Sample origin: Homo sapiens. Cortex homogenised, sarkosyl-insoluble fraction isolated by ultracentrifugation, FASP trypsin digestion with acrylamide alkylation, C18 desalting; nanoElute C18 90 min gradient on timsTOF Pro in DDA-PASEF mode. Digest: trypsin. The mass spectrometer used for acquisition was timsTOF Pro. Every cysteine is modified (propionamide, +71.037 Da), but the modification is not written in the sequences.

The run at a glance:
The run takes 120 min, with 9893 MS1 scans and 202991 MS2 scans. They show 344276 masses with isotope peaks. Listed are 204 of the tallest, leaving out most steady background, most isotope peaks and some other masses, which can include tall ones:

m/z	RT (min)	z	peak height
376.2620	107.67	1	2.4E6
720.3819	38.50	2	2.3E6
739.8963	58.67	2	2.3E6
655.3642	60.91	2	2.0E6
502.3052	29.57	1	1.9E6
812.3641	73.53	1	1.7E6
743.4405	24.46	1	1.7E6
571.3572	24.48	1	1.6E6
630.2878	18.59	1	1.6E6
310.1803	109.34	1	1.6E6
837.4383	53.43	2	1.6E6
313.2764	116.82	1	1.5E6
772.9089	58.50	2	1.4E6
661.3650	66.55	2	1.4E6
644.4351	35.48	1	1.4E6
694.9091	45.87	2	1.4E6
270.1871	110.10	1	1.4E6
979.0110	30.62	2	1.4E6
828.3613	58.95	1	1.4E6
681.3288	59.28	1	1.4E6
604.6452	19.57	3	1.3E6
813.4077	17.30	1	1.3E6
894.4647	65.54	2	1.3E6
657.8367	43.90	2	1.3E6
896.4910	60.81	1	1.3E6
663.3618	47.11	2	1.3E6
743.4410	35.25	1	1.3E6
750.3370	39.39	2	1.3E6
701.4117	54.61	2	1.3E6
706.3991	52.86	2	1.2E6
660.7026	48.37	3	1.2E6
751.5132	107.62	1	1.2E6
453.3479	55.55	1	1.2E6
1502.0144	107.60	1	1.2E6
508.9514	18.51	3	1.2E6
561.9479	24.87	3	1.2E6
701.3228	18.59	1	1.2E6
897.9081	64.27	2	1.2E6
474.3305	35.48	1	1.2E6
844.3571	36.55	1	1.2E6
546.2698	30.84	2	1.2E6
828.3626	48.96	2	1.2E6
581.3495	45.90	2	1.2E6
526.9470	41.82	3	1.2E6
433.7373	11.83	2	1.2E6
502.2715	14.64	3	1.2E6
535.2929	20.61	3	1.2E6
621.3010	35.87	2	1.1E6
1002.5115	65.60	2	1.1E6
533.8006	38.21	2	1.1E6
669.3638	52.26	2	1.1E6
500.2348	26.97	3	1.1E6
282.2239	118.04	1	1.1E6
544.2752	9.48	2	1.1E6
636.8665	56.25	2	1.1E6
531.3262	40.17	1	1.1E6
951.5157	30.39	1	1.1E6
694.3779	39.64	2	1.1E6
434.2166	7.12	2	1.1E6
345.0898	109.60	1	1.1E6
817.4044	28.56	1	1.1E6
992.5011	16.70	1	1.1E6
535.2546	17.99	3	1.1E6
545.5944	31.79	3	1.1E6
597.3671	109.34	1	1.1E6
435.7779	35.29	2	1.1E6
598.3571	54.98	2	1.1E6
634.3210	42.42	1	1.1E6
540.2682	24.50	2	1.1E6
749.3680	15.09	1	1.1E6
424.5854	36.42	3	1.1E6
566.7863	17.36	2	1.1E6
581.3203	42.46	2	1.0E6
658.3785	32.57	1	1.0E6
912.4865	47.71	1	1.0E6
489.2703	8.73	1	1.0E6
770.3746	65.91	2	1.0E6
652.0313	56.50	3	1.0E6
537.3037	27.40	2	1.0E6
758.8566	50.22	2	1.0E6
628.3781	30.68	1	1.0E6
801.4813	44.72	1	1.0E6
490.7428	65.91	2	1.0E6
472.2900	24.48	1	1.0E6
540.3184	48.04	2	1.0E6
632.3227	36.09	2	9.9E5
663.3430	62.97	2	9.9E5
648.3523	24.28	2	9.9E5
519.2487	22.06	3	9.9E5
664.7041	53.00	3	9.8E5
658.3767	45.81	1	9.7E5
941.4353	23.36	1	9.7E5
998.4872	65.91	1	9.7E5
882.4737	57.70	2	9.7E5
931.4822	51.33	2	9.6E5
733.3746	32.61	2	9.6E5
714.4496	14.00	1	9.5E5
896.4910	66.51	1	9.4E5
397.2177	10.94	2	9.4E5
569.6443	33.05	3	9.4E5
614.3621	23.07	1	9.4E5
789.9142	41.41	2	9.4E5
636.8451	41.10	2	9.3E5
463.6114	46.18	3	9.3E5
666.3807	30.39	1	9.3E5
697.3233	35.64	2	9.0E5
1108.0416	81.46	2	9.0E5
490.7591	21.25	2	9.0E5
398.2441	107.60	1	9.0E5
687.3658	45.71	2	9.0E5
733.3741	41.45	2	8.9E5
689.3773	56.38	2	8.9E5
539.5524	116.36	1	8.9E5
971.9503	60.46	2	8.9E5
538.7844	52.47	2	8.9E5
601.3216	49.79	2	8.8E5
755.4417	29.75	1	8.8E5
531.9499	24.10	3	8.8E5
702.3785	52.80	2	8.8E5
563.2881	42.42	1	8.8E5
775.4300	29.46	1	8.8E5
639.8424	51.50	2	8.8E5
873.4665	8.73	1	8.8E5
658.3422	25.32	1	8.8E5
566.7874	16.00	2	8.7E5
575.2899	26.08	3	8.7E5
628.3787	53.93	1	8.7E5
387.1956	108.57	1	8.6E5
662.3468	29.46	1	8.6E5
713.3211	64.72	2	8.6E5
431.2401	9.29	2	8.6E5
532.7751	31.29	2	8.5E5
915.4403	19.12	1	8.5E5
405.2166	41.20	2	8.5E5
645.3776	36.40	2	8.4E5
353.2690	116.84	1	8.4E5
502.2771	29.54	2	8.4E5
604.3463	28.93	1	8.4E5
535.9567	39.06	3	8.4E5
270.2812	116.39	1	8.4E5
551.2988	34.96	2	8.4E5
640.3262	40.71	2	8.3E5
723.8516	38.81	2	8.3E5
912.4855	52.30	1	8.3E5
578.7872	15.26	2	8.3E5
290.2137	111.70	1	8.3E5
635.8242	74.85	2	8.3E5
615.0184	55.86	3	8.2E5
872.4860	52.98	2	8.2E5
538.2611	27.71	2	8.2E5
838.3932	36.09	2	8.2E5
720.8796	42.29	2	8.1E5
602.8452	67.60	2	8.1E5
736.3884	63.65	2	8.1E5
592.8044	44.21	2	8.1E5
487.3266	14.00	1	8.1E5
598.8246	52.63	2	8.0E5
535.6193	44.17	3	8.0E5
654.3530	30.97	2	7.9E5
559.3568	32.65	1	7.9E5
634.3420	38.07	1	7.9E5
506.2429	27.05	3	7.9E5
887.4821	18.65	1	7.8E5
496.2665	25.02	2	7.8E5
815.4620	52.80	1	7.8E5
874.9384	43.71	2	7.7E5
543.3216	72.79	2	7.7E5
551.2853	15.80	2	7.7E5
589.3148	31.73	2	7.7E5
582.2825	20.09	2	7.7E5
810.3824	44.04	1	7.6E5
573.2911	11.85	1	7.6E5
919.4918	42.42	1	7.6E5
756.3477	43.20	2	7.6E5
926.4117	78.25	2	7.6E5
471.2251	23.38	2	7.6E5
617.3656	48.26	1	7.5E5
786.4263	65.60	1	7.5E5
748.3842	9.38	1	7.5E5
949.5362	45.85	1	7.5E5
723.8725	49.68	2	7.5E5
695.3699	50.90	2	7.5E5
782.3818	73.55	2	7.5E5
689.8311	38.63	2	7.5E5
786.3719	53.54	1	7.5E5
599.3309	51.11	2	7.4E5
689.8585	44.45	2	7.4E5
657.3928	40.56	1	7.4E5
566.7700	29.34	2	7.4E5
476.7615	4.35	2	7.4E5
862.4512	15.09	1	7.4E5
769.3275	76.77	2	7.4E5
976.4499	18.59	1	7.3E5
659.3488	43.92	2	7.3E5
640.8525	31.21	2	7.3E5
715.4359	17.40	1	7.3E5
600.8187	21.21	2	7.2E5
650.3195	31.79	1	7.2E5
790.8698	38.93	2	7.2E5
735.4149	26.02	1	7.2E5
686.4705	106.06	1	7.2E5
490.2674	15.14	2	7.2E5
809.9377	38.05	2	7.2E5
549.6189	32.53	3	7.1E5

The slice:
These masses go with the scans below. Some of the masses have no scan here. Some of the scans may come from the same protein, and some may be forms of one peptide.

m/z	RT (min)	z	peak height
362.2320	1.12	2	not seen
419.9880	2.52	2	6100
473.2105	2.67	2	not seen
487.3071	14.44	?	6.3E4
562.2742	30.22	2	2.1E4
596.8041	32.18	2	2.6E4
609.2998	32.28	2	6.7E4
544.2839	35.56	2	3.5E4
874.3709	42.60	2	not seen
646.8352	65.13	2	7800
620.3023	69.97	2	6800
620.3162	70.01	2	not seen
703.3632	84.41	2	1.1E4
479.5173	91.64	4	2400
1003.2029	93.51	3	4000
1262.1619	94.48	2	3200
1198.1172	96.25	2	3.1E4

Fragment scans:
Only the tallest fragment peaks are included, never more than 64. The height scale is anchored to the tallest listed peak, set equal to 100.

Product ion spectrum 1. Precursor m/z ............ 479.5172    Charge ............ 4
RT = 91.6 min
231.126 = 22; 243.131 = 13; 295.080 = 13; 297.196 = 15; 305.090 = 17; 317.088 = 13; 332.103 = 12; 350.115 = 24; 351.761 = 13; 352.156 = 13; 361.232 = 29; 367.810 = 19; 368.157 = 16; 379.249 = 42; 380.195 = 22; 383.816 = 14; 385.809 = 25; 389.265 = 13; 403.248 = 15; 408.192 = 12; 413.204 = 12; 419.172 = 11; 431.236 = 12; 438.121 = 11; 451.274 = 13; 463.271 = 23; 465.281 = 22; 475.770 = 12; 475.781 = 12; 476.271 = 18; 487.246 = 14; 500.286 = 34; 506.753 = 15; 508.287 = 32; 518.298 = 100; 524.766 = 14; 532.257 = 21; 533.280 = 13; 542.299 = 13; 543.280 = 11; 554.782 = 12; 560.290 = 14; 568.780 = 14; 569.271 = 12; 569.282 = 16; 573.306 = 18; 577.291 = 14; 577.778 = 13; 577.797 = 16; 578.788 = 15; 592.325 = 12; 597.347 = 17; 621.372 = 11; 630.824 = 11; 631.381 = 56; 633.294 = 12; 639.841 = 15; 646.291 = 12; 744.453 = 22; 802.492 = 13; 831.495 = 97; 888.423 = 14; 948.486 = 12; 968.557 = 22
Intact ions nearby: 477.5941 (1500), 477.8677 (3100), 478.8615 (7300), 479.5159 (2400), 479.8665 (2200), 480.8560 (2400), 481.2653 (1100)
Peptide call: KHLEINPDHSIIETLR
Certainty: 99%
Protein: Heat shock protein HSP 90-alpha (HSP90AA1, P07900)
Annotated peaks: b3-H2O (361.23), b3 (379.25), int. HLE (380.20), y8-H2O++ (475.77), y8-NH3++ (476.27), y4-H2O (500.29), b4 (508.29), y4 (518.30), y9-H2O++ (533.28), y9++ (542.30), b14+++ (543.28), b10-H2O++ (577.29), b10-NH3++ (577.78), b10-H2O++ isotope (577.80), b5 (621.37), y5 (631.38), y6 (744.45), y7 (831.50), y8 (968.56)

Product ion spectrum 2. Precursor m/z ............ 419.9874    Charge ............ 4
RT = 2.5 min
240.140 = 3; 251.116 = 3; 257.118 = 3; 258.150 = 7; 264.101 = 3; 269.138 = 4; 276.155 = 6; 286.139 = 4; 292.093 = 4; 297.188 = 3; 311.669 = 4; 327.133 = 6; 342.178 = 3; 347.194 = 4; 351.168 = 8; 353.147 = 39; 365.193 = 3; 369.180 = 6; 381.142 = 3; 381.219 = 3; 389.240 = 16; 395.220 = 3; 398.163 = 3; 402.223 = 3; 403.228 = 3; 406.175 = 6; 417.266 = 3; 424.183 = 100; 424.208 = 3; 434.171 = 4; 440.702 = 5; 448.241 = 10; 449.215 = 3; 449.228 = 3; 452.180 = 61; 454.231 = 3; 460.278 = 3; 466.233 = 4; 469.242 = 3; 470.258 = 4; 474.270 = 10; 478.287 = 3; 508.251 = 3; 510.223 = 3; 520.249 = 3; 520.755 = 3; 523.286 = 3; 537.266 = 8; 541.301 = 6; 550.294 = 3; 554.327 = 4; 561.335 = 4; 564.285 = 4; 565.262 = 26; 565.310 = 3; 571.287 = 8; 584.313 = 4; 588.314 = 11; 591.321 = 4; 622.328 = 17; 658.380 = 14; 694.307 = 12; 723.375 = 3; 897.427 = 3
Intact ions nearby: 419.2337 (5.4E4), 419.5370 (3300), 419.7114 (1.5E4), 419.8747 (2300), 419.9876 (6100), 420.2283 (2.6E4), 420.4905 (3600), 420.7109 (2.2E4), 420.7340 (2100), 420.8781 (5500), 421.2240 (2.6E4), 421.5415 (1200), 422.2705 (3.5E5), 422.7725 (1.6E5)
Peptide call: E[Dehydrated]KEPEKPAKPLTAEK
Certainty: 25%
Could also be: EKE[Dehydrated]PEKPAKPLTAEK (10%)
Too few site-determining ions to place the modification firmly.
Protein: Stromal membrane-associated protein 1 (SMAP1, Q8IYB5), if the peptide is right
Annotated peaks (best match): b2 (240.14), y2-H2O (258.15), y2 (276.16), y3 (347.19), b3-H2O (351.17), b3 (369.18), y4 (448.24), b4 (466.23), b10-NH3++ (550.29), y5 (561.34), y6 (658.38), b6 (723.38)

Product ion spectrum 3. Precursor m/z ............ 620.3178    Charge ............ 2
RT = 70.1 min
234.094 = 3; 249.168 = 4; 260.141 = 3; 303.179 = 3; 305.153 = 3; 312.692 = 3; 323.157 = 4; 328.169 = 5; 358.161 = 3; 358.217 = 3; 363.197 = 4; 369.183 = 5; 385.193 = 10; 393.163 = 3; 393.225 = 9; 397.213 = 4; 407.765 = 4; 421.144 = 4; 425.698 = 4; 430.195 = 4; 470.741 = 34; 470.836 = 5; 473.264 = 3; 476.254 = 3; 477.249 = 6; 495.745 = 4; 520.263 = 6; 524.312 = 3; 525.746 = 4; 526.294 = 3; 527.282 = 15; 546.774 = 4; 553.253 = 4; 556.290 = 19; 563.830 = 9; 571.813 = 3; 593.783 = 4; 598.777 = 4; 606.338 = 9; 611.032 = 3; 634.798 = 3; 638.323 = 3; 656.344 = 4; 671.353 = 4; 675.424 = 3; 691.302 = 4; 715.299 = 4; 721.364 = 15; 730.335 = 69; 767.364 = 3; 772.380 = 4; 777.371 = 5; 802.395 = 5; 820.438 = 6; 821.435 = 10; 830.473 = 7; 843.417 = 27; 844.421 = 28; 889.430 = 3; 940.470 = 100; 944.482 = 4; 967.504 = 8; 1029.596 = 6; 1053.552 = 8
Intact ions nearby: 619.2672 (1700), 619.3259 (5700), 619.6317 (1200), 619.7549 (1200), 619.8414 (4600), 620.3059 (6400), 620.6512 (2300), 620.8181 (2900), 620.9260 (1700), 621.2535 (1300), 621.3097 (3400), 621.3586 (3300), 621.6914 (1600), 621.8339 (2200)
Peptide call: GELPLCYFAR
Certainty: 99%
Protein: TBC1 domain family member 24 (TBC1D24, Q9ULP9)
Annotated peaks: int. PLC (385.19), y3 (393.23), b4 (397.21), y7++ (470.74), y8++ (527.28), y4 (556.29), y5 (730.34), y6 (843.42), y6 isotope (844.42), y7 (940.47), y8 (1053.55)

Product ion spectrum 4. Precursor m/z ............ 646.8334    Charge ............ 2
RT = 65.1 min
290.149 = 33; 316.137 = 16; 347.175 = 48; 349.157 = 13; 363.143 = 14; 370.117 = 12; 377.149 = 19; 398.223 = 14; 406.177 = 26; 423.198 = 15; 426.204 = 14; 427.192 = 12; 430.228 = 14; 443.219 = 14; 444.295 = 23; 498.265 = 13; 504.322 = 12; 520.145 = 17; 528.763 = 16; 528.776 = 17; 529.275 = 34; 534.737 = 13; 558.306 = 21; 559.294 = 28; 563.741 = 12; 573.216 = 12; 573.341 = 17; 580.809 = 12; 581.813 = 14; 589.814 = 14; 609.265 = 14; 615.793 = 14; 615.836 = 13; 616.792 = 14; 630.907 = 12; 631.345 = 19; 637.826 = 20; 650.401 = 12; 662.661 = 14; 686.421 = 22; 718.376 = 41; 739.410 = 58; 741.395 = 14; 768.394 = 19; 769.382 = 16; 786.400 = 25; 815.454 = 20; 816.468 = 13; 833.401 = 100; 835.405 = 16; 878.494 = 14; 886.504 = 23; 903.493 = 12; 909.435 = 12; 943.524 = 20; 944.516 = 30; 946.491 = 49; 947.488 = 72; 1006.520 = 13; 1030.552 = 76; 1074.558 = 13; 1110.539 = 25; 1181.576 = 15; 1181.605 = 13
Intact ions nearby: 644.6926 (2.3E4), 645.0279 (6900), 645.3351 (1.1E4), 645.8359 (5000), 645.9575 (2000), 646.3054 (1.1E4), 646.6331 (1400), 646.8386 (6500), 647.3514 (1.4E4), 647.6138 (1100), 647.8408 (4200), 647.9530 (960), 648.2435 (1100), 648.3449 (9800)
Peptide call: FAQLDSIIDDR
Certainty: 99%
Protein: Lambda-crystallin homolog (CRYL1, Q9Y2S2)
Annotated peaks: y2 (290.15), b3 (347.18), y9-H2O++ (528.78), y9-NH3++ (529.28), y5 (631.35), prec-H2O++ (637.83), y6 (718.38), y7 (833.40), y8 (946.49), y9 (1074.56)

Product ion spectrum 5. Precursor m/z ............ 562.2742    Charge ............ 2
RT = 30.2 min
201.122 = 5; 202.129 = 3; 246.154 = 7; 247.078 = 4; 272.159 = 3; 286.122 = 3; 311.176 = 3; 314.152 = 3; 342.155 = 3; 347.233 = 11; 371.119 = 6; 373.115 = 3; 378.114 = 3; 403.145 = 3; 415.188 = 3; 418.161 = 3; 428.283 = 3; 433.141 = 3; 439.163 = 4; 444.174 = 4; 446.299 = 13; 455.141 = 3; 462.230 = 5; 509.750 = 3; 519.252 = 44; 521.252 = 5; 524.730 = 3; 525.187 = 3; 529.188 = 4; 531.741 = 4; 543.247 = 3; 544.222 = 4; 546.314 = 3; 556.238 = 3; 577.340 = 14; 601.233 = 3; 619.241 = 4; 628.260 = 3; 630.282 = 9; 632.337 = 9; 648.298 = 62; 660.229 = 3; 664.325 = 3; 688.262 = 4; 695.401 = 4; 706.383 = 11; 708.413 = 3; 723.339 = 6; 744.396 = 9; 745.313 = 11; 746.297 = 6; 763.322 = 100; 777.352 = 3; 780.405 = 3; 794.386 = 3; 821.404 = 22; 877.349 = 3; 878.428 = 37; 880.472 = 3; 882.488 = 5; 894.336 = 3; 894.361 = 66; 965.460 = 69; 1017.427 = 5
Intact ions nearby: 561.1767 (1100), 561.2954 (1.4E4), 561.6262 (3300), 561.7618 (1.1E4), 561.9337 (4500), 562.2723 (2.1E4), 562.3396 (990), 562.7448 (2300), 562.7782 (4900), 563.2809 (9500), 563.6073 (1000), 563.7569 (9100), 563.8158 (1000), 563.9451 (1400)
Peptide call: SASGDEMVSLK
Certainty: 99%
Protein: Heat shock protein HSP 90-alpha (HSP90AA1, P07900)
Annotated peaks: y3 (347.23), b5 (418.16), y4-H2O (428.28), int. GDEM (433.14), y4 (446.30), y10-H2O++ (509.75), b6-H2O (529.19), y5 (577.34), b7-H2O (660.23), y6 (706.38), y7 (821.40), y8 (878.43), y9 (965.46)

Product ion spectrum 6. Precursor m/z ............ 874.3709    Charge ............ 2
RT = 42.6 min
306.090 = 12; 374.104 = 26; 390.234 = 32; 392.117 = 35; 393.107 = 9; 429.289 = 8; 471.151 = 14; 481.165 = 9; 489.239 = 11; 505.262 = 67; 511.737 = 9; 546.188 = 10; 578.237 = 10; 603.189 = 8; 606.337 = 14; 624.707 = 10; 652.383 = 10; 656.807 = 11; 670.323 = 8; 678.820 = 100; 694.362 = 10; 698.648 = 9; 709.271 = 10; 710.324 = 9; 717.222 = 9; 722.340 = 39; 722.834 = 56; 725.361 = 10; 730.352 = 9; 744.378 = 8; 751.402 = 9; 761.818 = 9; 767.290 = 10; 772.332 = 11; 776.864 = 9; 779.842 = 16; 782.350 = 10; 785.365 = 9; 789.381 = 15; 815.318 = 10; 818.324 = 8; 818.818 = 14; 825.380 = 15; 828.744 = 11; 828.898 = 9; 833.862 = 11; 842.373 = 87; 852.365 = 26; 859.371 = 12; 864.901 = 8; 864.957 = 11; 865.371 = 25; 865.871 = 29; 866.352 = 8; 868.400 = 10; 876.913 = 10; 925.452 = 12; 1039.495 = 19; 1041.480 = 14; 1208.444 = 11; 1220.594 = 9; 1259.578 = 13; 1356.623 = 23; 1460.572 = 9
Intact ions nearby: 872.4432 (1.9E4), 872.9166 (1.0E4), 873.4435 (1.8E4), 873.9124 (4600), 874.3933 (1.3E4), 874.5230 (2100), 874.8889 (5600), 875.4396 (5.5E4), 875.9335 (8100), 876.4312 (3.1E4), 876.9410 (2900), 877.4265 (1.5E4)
Peptide call: [Acetyl]-M[Oxidation]DSPGYNCFVDKDK
Certainty: 99%
Protein: TBC1 domain family member 24 (TBC1D24, Q9ULP9)
Annotated peaks: b3-H2O (374.10), y3 (390.23), b3 (392.12), b4-H2O (471.15), y4 (505.26), y8-NH3++ (511.74), b5 (546.19), y11++ (678.82), y12++ (722.34), y6 (751.40), y13++ (779.84), prec-CH4SO++ (842.37), prec-H2O++ (865.37), prec-NH3++ (865.87), y7 (925.45), y8 (1039.50), y10 (1259.58), y11 (1356.62)

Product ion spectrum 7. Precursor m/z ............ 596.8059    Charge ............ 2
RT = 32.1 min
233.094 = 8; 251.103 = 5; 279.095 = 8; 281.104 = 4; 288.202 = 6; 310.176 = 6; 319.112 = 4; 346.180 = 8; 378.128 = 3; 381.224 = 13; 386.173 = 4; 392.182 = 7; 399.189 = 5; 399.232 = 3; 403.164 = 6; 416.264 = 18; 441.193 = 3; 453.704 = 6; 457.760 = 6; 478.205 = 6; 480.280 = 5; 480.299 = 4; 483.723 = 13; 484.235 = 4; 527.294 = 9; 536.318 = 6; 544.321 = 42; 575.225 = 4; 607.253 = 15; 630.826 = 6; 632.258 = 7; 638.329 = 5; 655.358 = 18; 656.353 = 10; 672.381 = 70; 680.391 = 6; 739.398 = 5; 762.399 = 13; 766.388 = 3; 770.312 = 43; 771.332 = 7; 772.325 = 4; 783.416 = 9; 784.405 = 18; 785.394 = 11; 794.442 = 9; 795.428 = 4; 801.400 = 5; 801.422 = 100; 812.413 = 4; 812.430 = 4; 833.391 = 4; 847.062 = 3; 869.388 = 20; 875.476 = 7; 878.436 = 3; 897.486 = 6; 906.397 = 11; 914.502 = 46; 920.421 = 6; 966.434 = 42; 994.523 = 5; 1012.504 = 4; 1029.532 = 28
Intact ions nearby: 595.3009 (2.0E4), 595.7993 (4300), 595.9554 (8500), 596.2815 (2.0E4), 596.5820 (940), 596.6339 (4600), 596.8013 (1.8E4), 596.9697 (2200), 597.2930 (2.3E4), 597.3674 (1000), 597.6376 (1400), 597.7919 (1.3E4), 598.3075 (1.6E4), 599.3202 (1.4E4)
Peptide call: YDIEQQQIR
Certainty: 99%
Protein: Lambda-crystallin homolog (CRYL1, Q9Y2S2)
Annotated peaks: a2 (251.10), b2 (279.10), y2 (288.20), b3 (392.18), y3-NH3 (399.23), y3 (416.26), y7++ (457.76), y4-NH3 (527.29), y4 (544.32), b5-NH3 (632.26), y5-NH3 (655.36), y5 (672.38), y6-H2O (783.42), y6-NH3 (784.41), y6 (801.42), y7-NH3 (897.49), y7 (914.50), y8-NH3 (1012.50), y8 (1029.53)

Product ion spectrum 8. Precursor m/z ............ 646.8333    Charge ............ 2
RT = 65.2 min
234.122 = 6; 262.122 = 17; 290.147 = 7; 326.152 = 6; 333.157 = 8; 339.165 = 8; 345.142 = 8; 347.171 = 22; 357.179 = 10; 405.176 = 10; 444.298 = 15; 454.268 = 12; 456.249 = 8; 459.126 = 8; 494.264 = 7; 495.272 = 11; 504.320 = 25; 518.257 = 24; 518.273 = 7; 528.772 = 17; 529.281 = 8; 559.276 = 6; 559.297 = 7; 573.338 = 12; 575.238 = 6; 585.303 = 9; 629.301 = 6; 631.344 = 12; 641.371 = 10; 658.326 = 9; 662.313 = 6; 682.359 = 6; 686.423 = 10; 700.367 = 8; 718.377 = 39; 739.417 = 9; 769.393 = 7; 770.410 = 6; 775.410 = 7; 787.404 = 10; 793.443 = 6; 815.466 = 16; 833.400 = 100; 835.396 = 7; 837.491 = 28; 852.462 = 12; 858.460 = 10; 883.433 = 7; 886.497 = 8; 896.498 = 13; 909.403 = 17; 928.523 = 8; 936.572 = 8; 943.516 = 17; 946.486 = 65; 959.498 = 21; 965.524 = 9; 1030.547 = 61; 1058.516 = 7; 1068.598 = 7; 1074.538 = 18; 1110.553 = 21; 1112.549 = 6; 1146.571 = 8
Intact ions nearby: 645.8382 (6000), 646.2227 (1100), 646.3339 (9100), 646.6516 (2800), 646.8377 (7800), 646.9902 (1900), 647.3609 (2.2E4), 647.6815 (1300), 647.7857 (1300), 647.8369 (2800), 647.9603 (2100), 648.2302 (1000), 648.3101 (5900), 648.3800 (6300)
The same precursor as scan 4 and at about the same time. The peaks in common include that scan's b3, y2, y5, y6, y7, y8 and y9.
Peptide call: FAQLDSIIDDR
Certainty: 99%
Protein: Lambda-crystallin homolog (CRYL1, Q9Y2S2)
Annotated peaks: y2 (290.15), b3 (347.17), int. QLD (357.18), y3 (405.18), y4 (518.26), y9-H2O++ (528.77), y5 (631.34), b6 (662.31), y6-H2O (700.37), y6 (718.38), b7 (775.41), y7 (833.40), y8 (946.49), y9 (1074.54)

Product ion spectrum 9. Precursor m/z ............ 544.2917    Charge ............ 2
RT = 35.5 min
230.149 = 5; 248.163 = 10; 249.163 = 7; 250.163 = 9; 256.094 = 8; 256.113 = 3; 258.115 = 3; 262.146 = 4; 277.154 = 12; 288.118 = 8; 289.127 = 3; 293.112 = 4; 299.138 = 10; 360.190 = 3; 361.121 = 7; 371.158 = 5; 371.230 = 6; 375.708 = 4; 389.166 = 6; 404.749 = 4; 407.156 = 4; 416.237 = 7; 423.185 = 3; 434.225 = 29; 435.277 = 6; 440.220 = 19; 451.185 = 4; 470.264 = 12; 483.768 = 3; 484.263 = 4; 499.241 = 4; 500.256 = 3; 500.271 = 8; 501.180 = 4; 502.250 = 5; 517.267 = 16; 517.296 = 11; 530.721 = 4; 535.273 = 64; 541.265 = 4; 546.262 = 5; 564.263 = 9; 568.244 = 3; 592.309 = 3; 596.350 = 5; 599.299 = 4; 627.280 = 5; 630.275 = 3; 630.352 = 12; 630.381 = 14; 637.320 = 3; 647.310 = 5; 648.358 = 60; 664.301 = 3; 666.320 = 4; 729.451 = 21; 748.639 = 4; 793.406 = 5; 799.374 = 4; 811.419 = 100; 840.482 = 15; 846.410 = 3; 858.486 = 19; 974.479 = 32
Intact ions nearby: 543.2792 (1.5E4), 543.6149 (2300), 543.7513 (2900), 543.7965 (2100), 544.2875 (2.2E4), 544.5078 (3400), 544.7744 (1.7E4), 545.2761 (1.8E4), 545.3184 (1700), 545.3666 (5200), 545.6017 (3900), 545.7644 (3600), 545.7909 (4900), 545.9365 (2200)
Peptide call: IYYITGETK
Certainty: 99%
Protein: Heat shock protein HSP 90-alpha (HSP90AA1, P07900) (or a close relative)
Annotated peaks: y2-H2O (230.15), y2 (248.16), a2 (249.16), b2 (277.15), int. TGE (288.12), int. TGET (389.17), y4 (434.23), b3 (440.22), y5-H2O (517.27), y5 (535.27), int. YYIT (541.27), y6-H2O (630.35), y6 (648.36), y7-H2O (793.41), y7 (811.42), y8 (974.48)

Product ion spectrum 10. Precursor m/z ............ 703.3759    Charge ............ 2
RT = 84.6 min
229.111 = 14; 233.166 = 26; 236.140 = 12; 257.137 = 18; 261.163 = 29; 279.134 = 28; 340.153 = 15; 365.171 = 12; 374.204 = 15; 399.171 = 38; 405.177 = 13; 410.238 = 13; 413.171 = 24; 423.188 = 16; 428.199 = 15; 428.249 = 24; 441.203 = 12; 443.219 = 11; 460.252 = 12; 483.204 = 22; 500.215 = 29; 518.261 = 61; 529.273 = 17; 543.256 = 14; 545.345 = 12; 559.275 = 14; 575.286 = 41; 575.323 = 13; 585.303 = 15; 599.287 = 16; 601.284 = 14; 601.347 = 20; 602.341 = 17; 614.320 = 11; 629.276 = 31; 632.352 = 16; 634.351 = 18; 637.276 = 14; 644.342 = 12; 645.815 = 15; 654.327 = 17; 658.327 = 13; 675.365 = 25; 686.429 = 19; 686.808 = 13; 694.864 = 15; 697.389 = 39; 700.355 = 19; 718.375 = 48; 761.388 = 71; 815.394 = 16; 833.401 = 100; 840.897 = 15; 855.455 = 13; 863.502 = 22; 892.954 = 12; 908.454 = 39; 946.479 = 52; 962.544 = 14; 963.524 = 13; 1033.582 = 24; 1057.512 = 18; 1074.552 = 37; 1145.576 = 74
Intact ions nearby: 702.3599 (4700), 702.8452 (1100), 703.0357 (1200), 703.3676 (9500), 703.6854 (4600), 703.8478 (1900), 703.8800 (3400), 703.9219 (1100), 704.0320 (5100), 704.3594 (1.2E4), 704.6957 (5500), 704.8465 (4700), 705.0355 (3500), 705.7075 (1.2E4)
Compared with scan 4, the neutral mass is about 113.09 Da heavier. Recurring here: that scan's y6, y7, y8 and y9. Moved by the same mass: scan 4's b3 to 460.25 (b4 here).
Peptide call: IFAQLDSIIDDR
Certainty: 99%
Protein: Lambda-crystallin homolog (CRYL1, Q9Y2S2)
Annotated peaks: a2 (233.17), b2 (261.16), y3 (405.18), b4 (460.25), y4 (518.26), y5-NH3 (614.32), prec-NH3++ (694.86), y6-H2O (700.36), y6 (718.38), y7-H2O (815.39), y7 (833.40), y8 (946.48), y9-NH3 (1057.51), y9 (1074.55), y10 (1145.58)

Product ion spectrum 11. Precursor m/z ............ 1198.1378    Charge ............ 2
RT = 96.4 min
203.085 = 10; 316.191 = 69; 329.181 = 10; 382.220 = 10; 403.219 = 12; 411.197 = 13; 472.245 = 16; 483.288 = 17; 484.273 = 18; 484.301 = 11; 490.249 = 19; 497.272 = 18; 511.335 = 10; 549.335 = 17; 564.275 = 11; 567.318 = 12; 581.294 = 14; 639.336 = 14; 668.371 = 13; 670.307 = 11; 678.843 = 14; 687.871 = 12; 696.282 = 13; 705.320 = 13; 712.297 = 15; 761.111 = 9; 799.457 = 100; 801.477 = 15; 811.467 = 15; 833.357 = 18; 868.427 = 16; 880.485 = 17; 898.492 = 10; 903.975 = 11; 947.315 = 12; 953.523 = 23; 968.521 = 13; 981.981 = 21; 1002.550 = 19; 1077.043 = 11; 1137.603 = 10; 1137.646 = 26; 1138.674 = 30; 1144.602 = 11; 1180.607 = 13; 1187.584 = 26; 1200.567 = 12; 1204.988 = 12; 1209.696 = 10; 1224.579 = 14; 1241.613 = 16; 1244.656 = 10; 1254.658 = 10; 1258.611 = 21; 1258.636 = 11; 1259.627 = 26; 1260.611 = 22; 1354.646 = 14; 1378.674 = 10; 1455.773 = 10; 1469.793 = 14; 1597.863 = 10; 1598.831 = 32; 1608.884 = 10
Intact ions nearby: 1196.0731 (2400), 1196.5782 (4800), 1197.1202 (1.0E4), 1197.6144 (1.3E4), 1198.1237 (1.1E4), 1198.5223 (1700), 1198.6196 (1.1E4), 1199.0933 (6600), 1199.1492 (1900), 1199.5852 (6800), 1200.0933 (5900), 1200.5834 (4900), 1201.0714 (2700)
Peptide call: NAIAITNISSSDAPLQPLVSSPSL
Certainty: 90%
Protein: Stromal membrane-associated protein 1 (SMAP1, Q8IYB5)
Annotated peaks: y3 (316.19), int. ITN (329.18), y4 (403.22), y5-H2O (472.25), b5 (483.29), int. PLVSS (484.27), y5 (490.25), int. PLQPL (549.34), b6-NH3 (567.32), y8 (799.46), b8 (811.47), b9-H2O (880.49), b9 (898.49), b10-NH3 (968.52), y11 (1137.65), b12 (1187.58), b13-NH3 (1241.61), b13 (1258.64)

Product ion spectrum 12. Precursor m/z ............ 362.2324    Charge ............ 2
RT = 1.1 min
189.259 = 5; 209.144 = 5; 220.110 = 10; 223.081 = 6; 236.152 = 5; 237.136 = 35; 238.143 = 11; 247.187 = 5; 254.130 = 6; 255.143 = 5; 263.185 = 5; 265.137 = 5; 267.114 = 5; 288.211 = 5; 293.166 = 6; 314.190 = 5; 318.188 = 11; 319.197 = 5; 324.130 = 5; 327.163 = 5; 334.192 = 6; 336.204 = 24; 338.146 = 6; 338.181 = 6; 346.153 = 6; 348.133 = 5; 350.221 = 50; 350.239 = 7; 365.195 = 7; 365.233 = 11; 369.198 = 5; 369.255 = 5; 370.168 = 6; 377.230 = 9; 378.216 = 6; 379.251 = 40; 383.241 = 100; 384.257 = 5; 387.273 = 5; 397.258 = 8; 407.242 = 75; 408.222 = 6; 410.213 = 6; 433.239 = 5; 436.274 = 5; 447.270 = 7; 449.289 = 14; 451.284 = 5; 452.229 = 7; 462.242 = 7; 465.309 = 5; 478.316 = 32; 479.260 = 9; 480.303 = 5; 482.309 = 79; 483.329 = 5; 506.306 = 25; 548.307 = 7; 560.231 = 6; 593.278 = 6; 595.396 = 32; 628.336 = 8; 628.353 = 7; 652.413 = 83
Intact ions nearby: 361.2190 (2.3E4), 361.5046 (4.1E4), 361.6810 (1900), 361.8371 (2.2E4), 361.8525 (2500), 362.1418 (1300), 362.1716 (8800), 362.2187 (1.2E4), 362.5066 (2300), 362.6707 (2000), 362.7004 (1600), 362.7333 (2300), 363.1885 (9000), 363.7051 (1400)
Peptide call: AGLVHVK
Certainty: 95%
Protein: Lambda-crystallin homolog (CRYL1, Q9Y2S2)
Annotated peaks: int. VHV (336.20), int. LVH (350.22), y3 (383.24), int. GLVH (407.24), int. LVHV (449.29), y4 (482.31), y5 (595.40), y6 (652.41)

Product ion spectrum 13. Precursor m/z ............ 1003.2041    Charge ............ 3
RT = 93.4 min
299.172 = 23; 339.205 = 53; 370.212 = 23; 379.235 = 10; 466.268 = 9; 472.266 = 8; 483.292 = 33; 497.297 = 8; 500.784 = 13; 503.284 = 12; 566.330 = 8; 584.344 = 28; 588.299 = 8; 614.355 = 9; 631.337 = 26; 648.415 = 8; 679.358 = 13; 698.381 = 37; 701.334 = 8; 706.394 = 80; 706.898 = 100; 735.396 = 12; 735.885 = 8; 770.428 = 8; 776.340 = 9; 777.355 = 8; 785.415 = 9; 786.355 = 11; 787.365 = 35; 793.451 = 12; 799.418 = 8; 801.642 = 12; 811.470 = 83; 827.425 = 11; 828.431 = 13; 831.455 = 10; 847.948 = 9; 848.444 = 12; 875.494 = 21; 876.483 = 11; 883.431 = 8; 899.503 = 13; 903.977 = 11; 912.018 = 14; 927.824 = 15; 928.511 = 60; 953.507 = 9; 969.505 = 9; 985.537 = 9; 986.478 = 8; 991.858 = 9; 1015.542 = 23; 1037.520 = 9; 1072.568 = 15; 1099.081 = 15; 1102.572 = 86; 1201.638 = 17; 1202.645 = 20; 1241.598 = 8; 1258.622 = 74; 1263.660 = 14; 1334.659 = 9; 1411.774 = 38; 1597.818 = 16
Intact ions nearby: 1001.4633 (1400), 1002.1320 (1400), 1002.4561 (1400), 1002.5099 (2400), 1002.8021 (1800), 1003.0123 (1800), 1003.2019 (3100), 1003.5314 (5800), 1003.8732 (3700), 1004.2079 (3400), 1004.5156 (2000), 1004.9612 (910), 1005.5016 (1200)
Compared with scan 11, this peptide measures about 612.33 Da heavier. Recurring here: that scan's b5, b8 and b13. Moved by the same mass: scan 11's y3 to 928.51 (y9 here), y4 to 1015.54 (y10 here), y5 to 1102.57 (y11 here), y8 to 1411.77 (y14 here).
Peptide call: NAIAITNISSSDAPLQPLVSSPSLQAAVDK
Certainty: 99%
Protein: Stromal membrane-associated protein 1 (SMAP1, Q8IYB5)
Annotated peaks: b3 (299.17), int. PLQ (339.21), b4 (370.21), b5-NH3 (466.27), b5 (483.29), y5 (503.28), b6-H2O (566.33), b6 (584.34), y6 (631.34), b7 (698.38), y14++ (706.39), y14++ isotope (706.90), y15++ (770.43), b8-H2O (793.45), b8 (811.47), y8 (831.46), y17++ (875.49), y9 (928.51), b10 (985.54), y10 (1015.54), b11 (1072.57), y22++ (1099.08), y11 (1102.57), y12 (1201.64), y12 isotope (1202.65), b13-NH3 (1241.60), b13 (1258.62), y14 (1411.77)

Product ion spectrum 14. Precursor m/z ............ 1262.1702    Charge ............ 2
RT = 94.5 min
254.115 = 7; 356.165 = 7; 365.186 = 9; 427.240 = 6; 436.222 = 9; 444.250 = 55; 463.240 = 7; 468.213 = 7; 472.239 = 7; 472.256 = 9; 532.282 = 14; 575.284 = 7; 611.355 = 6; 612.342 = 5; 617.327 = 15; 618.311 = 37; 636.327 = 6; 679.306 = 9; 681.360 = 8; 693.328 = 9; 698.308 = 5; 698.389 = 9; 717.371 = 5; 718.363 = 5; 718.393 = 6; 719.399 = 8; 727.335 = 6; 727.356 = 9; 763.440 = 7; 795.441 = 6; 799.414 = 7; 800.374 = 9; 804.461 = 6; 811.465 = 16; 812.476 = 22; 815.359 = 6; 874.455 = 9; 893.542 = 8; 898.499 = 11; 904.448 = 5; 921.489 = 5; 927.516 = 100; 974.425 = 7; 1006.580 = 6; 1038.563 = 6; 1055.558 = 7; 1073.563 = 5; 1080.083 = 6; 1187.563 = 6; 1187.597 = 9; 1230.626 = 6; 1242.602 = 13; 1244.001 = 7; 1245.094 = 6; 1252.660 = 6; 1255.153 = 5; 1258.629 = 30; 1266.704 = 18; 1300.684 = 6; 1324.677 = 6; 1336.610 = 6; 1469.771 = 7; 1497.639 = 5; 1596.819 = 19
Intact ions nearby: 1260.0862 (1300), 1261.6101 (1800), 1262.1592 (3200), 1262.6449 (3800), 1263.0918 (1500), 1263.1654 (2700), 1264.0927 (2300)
Relative to scan 11, the neutral mass is about 128.06 Da heavier. Recurring here: scan 11's b8, b9, b12 and b13. Moved by the same mass: that scan's y3 to 444.25 (y4 here), y5 to 618.31 (y6 here), y8 to 927.52 (y9 here).
Peptide call: NAIAITNISSSDAPLQPLVSSPSLQ
Certainty: 90%
Protein: Stromal membrane-associated protein 1 (SMAP1, Q8IYB5)
Annotated peaks: y4 (444.25), y6 (618.31), b7-NH3 (681.36), b7 (698.39), y7 (717.37), b8 (811.47), b9 (898.50), y9 (927.52), y10-NH3 (1038.56), y10 (1055.56), b12 (1187.60), a13 (1230.63), b13 (1258.63), b16 (1596.82)

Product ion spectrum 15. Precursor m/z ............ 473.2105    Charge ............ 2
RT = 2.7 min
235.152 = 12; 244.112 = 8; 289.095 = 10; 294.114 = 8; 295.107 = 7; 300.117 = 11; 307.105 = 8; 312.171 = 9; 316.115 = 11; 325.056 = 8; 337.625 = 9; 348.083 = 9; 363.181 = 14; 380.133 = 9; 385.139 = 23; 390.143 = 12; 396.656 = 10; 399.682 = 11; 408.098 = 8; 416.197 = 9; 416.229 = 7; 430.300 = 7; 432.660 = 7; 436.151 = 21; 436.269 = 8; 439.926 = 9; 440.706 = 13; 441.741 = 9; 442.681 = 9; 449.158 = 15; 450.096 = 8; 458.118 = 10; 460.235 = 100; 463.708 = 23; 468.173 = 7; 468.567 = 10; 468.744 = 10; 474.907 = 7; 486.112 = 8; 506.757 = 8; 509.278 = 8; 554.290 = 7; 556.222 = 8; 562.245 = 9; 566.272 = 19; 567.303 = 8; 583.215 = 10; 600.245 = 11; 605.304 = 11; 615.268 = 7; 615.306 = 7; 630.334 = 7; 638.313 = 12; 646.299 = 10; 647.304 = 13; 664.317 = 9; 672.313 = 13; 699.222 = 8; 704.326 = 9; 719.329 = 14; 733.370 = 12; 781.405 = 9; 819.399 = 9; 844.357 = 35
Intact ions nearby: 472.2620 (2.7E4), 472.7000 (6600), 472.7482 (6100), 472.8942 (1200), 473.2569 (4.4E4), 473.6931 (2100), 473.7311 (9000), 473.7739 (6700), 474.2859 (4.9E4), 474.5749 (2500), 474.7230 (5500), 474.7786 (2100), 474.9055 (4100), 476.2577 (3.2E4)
Peptide call: TDT[Dehydrated]GEPMGR
Certainty: 45%
Could also be: TD[Dehydrated]TGEPMGR (30%); T[Dehydrated]DTGEPMGR (10%)
Too few site-determining ions to place the modification firmly.
Protein: Heat shock protein HSP 90-alpha (HSP90AA1, P07900)
Annotated peaks (best match): b3 (300.12), y3 (363.18), y4 (460.24), b5-H2O (468.17), y6 (646.30), y8 (844.36)

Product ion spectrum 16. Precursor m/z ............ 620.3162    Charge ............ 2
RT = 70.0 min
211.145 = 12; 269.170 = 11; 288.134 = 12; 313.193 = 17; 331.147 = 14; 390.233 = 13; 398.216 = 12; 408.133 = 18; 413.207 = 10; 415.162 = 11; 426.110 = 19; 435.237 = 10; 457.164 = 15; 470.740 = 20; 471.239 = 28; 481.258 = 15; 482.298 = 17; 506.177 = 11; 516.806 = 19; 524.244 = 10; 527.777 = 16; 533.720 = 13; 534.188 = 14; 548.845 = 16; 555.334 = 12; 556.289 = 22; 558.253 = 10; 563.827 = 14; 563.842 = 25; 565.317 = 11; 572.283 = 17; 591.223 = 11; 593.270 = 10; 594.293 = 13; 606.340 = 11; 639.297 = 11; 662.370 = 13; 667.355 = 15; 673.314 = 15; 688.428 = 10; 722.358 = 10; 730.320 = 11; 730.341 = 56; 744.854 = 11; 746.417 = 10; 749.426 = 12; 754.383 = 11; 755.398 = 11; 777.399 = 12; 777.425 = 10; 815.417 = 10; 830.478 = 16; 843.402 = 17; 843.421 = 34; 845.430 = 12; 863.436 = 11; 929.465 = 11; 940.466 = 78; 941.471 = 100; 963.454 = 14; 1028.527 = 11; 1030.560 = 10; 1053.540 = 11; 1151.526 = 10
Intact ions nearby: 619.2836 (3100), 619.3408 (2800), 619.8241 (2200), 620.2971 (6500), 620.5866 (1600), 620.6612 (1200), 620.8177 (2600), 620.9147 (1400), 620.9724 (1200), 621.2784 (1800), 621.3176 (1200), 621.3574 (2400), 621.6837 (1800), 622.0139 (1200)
The same precursor as scan 3 and at about the same time. Shared peaks include that scan's y4, y5, y6, y7, y7++ and y8.
Peptide call: GELPLCYFAR
Certainty: 99%
Protein: TBC1 domain family member 24 (TBC1D24, Q9ULP9)
Annotated peaks: y7++ (470.74), y4 (556.29), y5 (730.34), y6 (843.42), y7 (940.47), y8 (1053.54)

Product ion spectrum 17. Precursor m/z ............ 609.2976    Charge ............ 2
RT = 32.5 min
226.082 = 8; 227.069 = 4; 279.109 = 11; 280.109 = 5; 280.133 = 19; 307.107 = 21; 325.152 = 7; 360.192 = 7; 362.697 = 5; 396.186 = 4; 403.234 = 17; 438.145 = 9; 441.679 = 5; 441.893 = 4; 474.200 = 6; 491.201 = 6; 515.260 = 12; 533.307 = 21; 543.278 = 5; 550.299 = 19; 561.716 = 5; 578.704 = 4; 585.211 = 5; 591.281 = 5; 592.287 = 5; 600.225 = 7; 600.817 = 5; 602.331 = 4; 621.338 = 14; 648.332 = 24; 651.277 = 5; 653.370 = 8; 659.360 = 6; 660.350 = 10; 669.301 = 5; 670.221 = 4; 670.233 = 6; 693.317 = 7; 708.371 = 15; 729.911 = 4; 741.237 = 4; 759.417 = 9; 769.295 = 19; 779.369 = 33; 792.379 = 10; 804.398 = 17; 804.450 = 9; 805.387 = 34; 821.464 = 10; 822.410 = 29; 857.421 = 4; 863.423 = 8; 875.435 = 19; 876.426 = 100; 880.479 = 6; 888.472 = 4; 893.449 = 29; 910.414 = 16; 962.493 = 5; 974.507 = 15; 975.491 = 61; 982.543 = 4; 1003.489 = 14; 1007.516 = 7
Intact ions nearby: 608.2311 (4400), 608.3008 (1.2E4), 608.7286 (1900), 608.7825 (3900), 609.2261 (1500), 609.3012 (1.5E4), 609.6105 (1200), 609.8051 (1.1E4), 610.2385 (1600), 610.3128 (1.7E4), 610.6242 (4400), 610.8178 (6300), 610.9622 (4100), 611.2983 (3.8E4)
Peptide call: D[Dehydrated]QVANSAFVER
Certainty: 65%
Protein: Heat shock protein HSP 90-alpha (HSP90AA1, P07900), if the peptide is right
Annotated peaks: b2 (226.08), b3 (325.15), b4 (396.19), y3 (403.23), y4 (550.30), y5 (621.34), b7-NH3 (651.28), y6 (708.37), y7-H2O (804.40), y7-NH3 (805.39), y7 (822.41), y8-H2O (875.44), y8-NH3 (876.43), y8 (893.45), y9-H2O (974.51), y9-NH3 (975.49)

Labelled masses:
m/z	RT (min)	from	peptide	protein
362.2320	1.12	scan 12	AGLVHVK	CRYL1
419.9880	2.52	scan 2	E[Dehydrated]KEPEKPAKPLTAEK (only a guess)	SMAP1, if the peptide is right
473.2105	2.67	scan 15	TDT[Dehydrated]GEPMGR (site uncertain)	HSP90AA1
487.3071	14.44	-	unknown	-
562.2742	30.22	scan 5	SASGDEMVSLK	HSP90AA1
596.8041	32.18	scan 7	YDIEQQQIR	CRYL1
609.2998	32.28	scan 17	D[Dehydrated]QVANSAFVER (uncertain)	HSP90AA1, if the peptide is right
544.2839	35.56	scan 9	IYYITGETK	HSP90AA1 (or a close relative)
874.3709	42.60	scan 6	[Acetyl]-M[Oxidation]DSPGYNCFVDKDK	TBC1D24
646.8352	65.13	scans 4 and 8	FAQLDSIIDDR	CRYL1
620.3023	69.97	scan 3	GELPLCYFAR	TBC1D24
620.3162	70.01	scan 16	GELPLCYFAR	TBC1D24
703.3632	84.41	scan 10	IFAQLDSIIDDR	CRYL1
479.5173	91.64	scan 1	KHLEINPDHSIIETLR	HSP90AA1
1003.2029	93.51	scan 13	NAIAITNISSSDAPLQPLVSSPSLQAAVDK	SMAP1
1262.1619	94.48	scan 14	NAIAITNISSSDAPLQPLVSSPSLQ	SMAP1
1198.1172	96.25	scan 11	NAIAITNISSSDAPLQPLVSSPSL	SMAP1

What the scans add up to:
- Scans 1, 5, 9 and 15: 4 peptides of Heat shock protein HSP 90-alpha (HSP90AA1, P07900). These scans cover residues 174-182, 468-478, 491-499 and 632-647 of its 732 residues. 1 of the peptides could also come from a close relative. Scan 17 may belong here too.
- Scans 3, 6 and 16: 2 peptides of TBC1 domain family member 24 (TBC1D24, Q9ULP9). These scans cover residues 1-14 and 218-227 of its 559 residues.
- Scans 4, 7, 8, 10 and 12: 4 peptides of Lambda-crystallin homolog (CRYL1, Q9Y2S2). These scans cover residues 35-43, 105-116 and 133-139 of its 319 residues.
- Scans 11, 13 and 14: 3 peptides of Stromal membrane-associated protein 1 (SMAP1, Q8IYB5). These scans cover residues 132-161 of its 467 residues. Scan 2 may belong here too.